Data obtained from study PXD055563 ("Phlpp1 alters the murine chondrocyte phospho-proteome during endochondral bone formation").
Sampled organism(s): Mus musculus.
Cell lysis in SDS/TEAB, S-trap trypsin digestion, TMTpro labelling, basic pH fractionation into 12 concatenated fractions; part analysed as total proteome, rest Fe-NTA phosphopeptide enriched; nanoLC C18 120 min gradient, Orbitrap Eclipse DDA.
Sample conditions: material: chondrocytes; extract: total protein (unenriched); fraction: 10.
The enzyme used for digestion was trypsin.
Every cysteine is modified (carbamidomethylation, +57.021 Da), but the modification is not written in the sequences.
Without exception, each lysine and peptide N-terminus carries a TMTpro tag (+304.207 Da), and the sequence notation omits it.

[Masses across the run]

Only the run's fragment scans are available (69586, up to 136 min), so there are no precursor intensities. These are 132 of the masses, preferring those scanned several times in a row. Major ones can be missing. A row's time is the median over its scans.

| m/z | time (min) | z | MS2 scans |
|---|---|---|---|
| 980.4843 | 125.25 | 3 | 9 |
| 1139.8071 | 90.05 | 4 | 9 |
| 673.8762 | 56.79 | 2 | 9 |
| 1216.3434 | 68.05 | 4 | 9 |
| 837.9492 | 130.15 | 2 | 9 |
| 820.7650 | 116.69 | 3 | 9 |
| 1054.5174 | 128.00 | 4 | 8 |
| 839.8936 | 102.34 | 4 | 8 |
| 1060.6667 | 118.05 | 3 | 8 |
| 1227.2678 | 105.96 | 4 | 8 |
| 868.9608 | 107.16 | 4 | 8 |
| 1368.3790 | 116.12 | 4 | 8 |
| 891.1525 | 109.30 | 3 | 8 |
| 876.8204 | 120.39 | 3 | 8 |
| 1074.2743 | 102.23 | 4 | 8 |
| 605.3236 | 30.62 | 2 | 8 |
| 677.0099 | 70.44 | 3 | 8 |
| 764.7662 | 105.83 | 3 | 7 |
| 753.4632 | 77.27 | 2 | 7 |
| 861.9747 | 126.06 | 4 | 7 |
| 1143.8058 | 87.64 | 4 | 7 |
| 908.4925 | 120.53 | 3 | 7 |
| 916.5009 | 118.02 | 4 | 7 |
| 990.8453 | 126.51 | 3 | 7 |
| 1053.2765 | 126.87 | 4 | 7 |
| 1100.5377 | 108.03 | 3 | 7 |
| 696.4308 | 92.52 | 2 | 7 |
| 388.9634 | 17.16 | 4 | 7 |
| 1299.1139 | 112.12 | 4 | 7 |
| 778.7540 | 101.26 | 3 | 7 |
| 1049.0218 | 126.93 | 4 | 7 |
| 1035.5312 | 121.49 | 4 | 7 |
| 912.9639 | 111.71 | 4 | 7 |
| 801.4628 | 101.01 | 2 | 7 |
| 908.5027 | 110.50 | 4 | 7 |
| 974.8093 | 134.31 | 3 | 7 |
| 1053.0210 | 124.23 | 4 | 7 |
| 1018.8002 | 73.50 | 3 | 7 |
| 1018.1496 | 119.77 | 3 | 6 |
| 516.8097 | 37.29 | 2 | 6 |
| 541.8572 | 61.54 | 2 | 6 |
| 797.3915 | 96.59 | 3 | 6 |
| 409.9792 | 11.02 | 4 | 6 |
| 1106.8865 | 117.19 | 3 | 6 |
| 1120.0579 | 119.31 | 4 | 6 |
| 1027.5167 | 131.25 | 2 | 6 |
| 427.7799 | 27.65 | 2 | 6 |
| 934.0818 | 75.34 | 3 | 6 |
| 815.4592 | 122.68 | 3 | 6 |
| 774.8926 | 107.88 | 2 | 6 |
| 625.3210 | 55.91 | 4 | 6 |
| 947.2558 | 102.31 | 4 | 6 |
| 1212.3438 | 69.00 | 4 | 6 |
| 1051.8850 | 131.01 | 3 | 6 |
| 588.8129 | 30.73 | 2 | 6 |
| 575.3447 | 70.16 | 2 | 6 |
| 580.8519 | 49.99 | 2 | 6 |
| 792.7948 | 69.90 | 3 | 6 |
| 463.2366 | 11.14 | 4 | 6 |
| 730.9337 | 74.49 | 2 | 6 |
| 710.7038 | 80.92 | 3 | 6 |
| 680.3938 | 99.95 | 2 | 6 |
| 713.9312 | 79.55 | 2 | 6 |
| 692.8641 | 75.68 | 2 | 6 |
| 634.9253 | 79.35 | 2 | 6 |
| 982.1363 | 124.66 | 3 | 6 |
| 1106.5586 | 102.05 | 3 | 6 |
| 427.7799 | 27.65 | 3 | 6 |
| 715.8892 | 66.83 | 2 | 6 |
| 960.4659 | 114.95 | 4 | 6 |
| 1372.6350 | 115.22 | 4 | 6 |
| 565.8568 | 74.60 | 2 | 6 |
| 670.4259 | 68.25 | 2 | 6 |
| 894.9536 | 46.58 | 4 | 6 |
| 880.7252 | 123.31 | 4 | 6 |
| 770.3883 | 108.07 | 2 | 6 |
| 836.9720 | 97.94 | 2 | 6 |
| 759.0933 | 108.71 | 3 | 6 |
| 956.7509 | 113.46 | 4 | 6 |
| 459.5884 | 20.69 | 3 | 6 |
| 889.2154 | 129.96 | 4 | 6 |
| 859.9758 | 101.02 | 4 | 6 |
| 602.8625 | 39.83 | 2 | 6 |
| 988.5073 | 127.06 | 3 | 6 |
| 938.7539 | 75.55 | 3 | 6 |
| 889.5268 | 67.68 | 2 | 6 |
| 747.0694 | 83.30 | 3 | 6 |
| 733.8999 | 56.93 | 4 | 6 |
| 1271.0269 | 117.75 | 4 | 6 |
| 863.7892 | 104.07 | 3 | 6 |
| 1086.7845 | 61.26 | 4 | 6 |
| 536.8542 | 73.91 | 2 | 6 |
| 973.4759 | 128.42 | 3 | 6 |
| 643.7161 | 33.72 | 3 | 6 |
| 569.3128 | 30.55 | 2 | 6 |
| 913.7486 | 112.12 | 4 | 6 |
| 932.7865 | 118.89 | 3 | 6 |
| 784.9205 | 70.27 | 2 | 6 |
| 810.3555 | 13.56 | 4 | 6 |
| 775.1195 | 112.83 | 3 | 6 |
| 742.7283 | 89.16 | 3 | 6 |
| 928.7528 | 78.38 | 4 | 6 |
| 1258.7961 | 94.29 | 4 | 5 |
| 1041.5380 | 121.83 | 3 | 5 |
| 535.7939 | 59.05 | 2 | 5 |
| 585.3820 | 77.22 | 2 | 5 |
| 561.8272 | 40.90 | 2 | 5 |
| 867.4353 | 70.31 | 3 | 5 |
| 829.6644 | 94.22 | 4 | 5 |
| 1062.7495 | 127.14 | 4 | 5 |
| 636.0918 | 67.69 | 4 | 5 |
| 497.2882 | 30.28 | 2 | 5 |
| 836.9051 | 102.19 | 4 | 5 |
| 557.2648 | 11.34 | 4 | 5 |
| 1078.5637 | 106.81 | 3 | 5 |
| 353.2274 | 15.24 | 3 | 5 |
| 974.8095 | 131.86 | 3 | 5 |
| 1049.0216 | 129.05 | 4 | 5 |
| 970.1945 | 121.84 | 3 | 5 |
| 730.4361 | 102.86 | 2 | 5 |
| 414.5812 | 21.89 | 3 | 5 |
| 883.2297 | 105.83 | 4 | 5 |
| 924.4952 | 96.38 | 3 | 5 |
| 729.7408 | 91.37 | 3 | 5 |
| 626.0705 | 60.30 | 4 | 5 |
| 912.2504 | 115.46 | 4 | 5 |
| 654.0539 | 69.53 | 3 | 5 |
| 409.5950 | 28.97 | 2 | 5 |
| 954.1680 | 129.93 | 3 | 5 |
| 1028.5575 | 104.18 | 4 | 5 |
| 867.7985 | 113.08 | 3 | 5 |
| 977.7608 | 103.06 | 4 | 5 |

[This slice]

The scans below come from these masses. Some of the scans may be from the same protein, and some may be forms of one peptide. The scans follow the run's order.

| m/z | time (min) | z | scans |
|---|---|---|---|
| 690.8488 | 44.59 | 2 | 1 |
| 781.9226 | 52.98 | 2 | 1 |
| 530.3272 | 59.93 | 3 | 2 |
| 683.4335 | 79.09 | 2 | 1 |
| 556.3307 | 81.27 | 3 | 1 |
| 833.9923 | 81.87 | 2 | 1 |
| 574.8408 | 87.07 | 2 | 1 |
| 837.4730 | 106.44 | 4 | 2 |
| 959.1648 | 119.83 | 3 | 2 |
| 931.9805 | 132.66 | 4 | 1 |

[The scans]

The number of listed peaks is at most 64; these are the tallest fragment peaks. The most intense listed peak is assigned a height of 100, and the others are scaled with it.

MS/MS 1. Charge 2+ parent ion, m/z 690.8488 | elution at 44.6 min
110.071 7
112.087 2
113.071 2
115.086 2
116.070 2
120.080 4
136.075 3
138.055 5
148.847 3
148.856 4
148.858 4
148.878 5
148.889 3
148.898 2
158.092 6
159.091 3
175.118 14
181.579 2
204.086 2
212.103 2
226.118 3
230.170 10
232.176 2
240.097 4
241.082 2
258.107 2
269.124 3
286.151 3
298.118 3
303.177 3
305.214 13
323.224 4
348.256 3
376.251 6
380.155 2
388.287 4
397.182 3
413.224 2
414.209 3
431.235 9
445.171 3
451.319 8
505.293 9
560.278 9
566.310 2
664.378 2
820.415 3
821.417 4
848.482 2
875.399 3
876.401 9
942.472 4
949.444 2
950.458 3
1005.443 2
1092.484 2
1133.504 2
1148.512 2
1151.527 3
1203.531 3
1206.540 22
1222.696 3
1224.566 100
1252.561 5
Sequences that fit:
1) AEWEEQQR via the M+1 peak | near certain
What each peak is: 112.087: imm. R-NH3, 158.092: y1-NH3, 159.091: imm. W, 175.118: y1, 286.151: y2-NH3, 303.177: y2, 305.214: intact tag, 348.256: a1, 376.251: b1, 413.224: y3-H2O, 414.209: y3-NH3, 431.235: y3, 445.171: internal-EWE, 505.293: b2, 560.278: y4, 820.415: b4, 821.417: b4 isotope, 875.399: y6, 876.401: y6 isotope

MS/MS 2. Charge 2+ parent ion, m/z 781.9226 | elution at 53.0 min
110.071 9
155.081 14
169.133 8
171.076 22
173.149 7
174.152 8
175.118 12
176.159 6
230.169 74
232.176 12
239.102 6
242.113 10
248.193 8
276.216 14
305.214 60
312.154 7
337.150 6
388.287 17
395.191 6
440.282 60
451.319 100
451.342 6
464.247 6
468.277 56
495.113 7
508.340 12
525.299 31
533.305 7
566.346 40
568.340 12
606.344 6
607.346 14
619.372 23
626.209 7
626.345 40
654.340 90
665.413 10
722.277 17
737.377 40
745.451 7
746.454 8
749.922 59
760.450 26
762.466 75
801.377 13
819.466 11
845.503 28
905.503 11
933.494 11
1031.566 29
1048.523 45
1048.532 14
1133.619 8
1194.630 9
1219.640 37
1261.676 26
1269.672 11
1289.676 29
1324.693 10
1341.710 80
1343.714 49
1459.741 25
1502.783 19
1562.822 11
Sequences that fit:
1) YGEM(ox)PVDK | near certain
What each peak is: 305.214: intact tag, 312.154: internal-PVD, 440.282: a1, 451.319: y1, 468.277: b1, 525.299: b2, 566.346: y2, 626.345: a3, 654.340: b3, 665.413: y3, 737.377: b4-CH4SO, 749.922: prec-CH4SO^2, 762.466: y4, 801.377: b4, 845.503: y5-CH4SO, 933.494: b6-CH4SO, 1031.566: y7-CH4SO, 1048.523: b7-CH4SO

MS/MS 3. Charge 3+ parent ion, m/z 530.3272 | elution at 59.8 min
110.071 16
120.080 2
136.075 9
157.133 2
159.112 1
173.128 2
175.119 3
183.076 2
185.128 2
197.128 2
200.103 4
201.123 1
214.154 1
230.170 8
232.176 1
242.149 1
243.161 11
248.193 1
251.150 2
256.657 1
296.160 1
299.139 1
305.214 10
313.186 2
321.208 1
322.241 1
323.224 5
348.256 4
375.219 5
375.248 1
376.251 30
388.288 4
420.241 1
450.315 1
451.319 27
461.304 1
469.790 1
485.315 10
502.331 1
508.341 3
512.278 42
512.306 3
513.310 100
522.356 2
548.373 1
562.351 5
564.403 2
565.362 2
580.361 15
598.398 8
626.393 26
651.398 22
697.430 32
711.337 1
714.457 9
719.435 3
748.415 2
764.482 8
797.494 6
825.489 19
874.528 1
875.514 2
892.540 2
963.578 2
Sequences that fit:
1) HALAAQEIK | toss-up
2) HALAQAEIK | toss-up
The peaks leave doubt about the order of one residue pair.
What each peak is under the best match: 110.071: imm. H, 157.133: internal-AL-CO, 185.128: internal-AL, 200.103: internal-AQ, 305.214: intact tag, 451.319: y1, 485.315: a2, 513.310: b2, 564.403: y2, 598.398: a3, 626.393: b3, 697.430: b4, 874.528: y5-H2O, 875.514: y5-NH3, 892.540: y5, 963.578: y6

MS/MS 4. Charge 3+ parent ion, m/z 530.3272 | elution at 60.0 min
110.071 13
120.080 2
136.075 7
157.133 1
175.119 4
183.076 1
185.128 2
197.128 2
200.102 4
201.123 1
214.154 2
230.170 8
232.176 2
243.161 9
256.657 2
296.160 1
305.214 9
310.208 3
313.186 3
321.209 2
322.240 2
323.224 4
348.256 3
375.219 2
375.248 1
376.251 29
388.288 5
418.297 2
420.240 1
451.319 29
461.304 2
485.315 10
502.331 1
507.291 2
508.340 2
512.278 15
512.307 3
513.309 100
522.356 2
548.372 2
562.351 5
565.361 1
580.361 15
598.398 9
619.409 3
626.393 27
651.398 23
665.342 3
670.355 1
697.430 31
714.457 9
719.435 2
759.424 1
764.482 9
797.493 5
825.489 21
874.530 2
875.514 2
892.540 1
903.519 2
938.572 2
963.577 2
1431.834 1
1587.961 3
Sequences that fit:
1) HALAQAEIK | long shot
2) HALAAQEIK | long shot
3) HALAAQIEK | long shot
The peaks leave doubt about the order of one residue pair.
What each peak is under the best match: 110.071: imm. H, 157.133: internal-AL-CO, 185.128: internal-AL, 200.102: internal-AQ, 305.214: intact tag, 313.186: internal-LAQ, 451.319: y1, 485.315: a2, 513.309: b2, 598.398: a3, 626.393: b3, 697.430: b4, 764.482: y4, 797.493: a5, 825.489: b5, 874.530: y5-H2O, 875.514: y5-NH3, 892.540: y5, 963.577: y6

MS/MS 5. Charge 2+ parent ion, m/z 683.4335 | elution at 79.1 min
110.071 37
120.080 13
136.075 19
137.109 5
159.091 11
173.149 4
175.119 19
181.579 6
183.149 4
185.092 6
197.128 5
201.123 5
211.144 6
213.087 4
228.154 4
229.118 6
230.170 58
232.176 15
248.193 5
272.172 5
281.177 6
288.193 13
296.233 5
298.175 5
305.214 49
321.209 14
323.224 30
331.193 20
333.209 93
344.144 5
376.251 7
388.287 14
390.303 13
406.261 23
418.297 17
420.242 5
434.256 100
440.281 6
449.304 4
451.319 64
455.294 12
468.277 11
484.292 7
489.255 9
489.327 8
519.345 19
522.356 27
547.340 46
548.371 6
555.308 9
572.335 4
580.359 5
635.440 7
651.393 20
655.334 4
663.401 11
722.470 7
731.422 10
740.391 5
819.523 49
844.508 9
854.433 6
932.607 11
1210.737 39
Sequences that fit:
1) ELPSLAK | very likely
What each peak is: 298.175: internal-LPS, 305.214: intact tag, 406.261: a1, 434.256: b1, 451.319: y1, 519.345: a2, 522.356: y2, 547.340: b2, 635.440: y3, 722.470: y4, 731.422: b4, 819.523: y5, 844.508: b5, 932.607: y6

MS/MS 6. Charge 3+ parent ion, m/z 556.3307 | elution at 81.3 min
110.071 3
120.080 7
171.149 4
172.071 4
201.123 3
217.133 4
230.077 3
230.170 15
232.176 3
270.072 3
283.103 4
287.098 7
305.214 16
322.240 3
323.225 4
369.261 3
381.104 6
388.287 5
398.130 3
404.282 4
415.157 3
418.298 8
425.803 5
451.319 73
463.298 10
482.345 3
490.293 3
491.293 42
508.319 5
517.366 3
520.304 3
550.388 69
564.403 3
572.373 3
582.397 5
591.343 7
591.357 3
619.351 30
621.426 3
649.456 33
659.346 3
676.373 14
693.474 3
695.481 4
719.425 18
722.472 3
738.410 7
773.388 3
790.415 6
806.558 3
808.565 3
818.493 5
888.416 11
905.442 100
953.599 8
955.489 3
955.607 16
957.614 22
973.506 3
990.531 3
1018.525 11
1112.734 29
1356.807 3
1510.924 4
Sequences that fit:
1) WQGNDIVVK | near certain
What each peak is: 172.071: internal-GN, 230.077: internal-ND, 287.098: internal-GND, 305.214: intact tag, 415.157: internal-QGND, 451.319: y1, 463.298: a1, 491.293: b1, 550.388: y2, 591.357: a2, 619.351: b2, 649.456: y3, 659.346: b3-NH3, 676.373: b3, 773.388: b4-NH3, 790.415: b4, 888.416: b5-NH3, 905.442: b5, 990.531: a6, 1018.525: b6

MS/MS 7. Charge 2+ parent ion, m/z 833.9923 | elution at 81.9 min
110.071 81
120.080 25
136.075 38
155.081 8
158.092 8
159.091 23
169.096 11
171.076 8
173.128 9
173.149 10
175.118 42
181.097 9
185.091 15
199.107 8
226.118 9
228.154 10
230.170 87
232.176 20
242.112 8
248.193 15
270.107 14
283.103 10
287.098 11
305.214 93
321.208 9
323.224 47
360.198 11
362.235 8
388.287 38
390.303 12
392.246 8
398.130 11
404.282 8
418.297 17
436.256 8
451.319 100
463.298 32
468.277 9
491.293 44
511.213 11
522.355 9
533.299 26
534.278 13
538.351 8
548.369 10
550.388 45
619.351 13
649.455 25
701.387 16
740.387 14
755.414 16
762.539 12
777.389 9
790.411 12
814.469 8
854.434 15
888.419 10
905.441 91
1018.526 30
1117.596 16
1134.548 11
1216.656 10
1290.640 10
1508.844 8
The same neutral mass as scan 6, in a different charge state. Shared peaks include scan 6's b1, b2, b4, b5, b6, y1, y2 and y3.
Sequences that fit:
1) WQGNDIVVK | near certain
What each peak is: 159.091: imm. W, 287.098: internal-GND, 305.214: intact tag, 451.319: y1, 463.298: a1, 491.293: b1, 550.388: y2, 619.351: b2, 649.455: y3, 762.539: y4, 790.411: b4, 888.419: b5-NH3, 905.441: b5, 1018.526: b6, 1117.596: b7, 1216.656: b8

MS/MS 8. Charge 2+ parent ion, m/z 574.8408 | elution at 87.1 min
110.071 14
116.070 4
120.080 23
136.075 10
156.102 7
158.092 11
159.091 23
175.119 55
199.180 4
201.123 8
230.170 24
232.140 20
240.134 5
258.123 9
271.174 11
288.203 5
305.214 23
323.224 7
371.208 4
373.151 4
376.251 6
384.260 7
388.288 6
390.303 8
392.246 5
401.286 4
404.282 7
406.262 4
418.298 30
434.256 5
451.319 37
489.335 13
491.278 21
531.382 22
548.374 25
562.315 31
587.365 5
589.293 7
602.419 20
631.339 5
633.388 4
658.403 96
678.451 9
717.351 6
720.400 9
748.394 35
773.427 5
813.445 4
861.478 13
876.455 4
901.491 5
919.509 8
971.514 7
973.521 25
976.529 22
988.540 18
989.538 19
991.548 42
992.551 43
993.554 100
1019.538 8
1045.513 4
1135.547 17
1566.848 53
Sequences that fit:
1) ADAWLLR | near certain
What each peak is: 158.092: y1-NH3, 159.091: imm. W, 175.119: y1, 271.174: y2-NH3, 288.203: y2, 305.214: intact tag, 371.208: internal-AWL, 373.151: internal-DAW, 376.251: b1, 384.260: y3-NH3, 401.286: y3, 491.278: b2, 562.315: b3, 587.365: y4, 658.403: y5, 720.400: a4, 748.394: b4, 773.427: y6, 861.478: b5

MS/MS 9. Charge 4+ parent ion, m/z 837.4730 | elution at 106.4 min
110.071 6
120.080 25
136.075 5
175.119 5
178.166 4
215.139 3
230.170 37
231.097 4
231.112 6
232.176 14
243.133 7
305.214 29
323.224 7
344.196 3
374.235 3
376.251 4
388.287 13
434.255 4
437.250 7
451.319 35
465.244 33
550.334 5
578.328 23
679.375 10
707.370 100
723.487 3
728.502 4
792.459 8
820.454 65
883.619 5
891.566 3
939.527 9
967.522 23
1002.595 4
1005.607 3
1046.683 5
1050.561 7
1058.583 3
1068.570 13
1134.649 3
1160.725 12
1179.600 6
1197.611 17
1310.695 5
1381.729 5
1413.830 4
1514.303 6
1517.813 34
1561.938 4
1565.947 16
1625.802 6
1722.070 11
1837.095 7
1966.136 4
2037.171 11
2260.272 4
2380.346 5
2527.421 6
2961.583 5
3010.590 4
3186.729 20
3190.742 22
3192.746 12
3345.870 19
Sequences that fit:
1) CLELFTELAEDKENYKK | near certain
What each peak is: 120.080: imm. F, 136.075: imm. Y, 215.139: internal-LE-CO, 231.097: internal-TE, 243.133: internal-LE, 305.214: intact tag, 437.250: a1, 451.319: y1, 465.244: b1, 550.334: a2, 578.328: b2, 679.375: a3, 707.370: b3, 792.459: a4, 820.454: b4, 883.619: y2, 939.527: a5, 967.522: b5, 1046.683: y3, 1050.561: b6-H2O, 1068.570: b6, 1160.725: y4, 1179.600: b7-H2O, 1197.611: b7, 1310.695: b8, 1381.729: b9, 1625.802: b11, 1722.070: y6, 1837.095: y7, 1966.136: y8, 2037.171: y9, 2380.346: y12, 2527.421: y13

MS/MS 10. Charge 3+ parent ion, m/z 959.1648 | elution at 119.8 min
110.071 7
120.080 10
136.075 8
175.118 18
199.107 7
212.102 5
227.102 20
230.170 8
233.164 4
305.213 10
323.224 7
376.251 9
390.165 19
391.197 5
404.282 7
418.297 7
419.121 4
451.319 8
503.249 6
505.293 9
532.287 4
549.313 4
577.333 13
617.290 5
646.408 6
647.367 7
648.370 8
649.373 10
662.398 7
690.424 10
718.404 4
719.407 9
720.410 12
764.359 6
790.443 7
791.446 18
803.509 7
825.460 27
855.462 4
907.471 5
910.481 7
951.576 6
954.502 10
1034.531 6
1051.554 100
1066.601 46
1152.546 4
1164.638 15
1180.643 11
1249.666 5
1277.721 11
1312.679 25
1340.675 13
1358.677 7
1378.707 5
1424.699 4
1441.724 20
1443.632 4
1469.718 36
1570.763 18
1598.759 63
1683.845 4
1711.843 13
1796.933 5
Sequences that fit:
1) RVFIMDNCEELIPEYLNFIR | near certain
What each peak is: 120.080: imm. F, 136.075: imm. Y, 175.118: y1, 199.107: internal-PE-CO, 227.102: internal-PE, 305.213: intact tag, 390.165: internal-PEY, 391.197: internal-YLN, 419.121: internal-CEE, 503.249: internal-IPEY, 532.287: y4-NH3, 549.313: y4, 617.290: internal-PEYLN, 662.398: y5, 690.424: b3-NH3, 764.359: internal-PEYLNF, 803.509: b4-NH3, 825.460: y6, 951.576: b5, 954.502: y7, 1034.531: y8-NH3, 1051.554: y8, 1066.601: b6, 1164.638: y9, 1180.643: b7, 1277.721: y10, 1312.679: a8, 1340.675: b8, 1441.724: a9, 1469.718: b9, 1570.763: a10, 1598.759: b10, 1683.845: a11, 1711.843: b11

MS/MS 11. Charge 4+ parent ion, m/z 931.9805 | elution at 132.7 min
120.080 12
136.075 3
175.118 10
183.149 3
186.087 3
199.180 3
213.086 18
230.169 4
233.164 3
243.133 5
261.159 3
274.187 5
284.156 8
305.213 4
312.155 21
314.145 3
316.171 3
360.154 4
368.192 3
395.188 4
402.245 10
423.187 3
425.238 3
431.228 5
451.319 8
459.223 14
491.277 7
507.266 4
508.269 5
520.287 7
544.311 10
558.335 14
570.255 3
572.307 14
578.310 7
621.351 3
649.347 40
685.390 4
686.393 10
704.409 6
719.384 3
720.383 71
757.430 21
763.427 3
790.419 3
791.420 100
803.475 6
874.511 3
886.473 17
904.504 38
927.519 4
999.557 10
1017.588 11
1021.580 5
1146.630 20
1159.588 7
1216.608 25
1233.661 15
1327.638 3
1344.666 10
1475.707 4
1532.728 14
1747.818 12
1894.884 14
Sequences that fit:
1) ADSAAALLEPDVFLIFSQGMQGCLEAQGVQVR | near certain
What each peak is: 120.080: imm. F, 175.118: y1, 186.087: internal-QG, 213.086: internal-PD, 233.164: internal-FL-CO, 243.133: internal-LE, 261.159: internal-FL, 274.187: y2, 305.213: intact tag, 312.155: internal-PDV, 402.245: y3, 459.223: internal-PDVF, 491.277: b2, 558.335: y5, 572.307: internal-PDVFL, 578.310: b3, 621.351: a4, 649.347: b4, 685.390: internal-PDVFLI, 686.393: y6, 720.383: b5, 757.430: y7, 763.427: a6, 791.420: b6, 886.473: y8, 904.504: b7, 999.557: y9, 1017.588: b8, 1146.630: b9, 1159.588: y10, 1216.608: y11, 1327.638: y12-NH3, 1344.666: y12, 1475.707: y13, 1532.728: y14, 1747.818: y16, 1894.884: y17

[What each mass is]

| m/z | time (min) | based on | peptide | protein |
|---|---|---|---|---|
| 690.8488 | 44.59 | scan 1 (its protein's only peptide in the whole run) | AEWEEQQR via the M+1 peak | Zrsr2 (rests on one peptide) |
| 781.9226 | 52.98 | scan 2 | YGEM(ox)PVDK | Ilk |
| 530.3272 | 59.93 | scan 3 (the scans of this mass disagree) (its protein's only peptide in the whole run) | HALAAQEIK (uncertain) | Myb, if the peptide is right (rests on one peptide) |
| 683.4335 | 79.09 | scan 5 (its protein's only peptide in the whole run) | ELPSLAK | Gtf2h4 (rests on one peptide) |
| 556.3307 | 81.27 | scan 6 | WQGNDIVVK | Ilk |
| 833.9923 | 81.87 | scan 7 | WQGNDIVVK | Ilk |
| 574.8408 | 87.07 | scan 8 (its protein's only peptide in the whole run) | ADAWLLR | Tmem160 (rests on one peptide) |
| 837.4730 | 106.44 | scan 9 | CLELFTELAEDKENYKK | Hsp90aa1 |
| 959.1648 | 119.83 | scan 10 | RVFIMDNCEELIPEYLNFIR | Hsp90aa1 |
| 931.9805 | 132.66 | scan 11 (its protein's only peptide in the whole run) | ADSAAALLEPDVFLIFSQGMQGCLEAQGVQVR | Mrc2 (rests on one peptide) |

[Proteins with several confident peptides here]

- Scans 2, 6 and 7: 2 peptides of Scaffold protein ILK (Ilk, O55222). These scans cover residues 132-139 and 212-220 of its 452 residues.
- Scans 9 and 10: 2 peptides of Heat shock protein HSP 90-alpha (Hsp90aa1, P07901). These scans cover residues 368-387 and 421-437 of its 733 residues.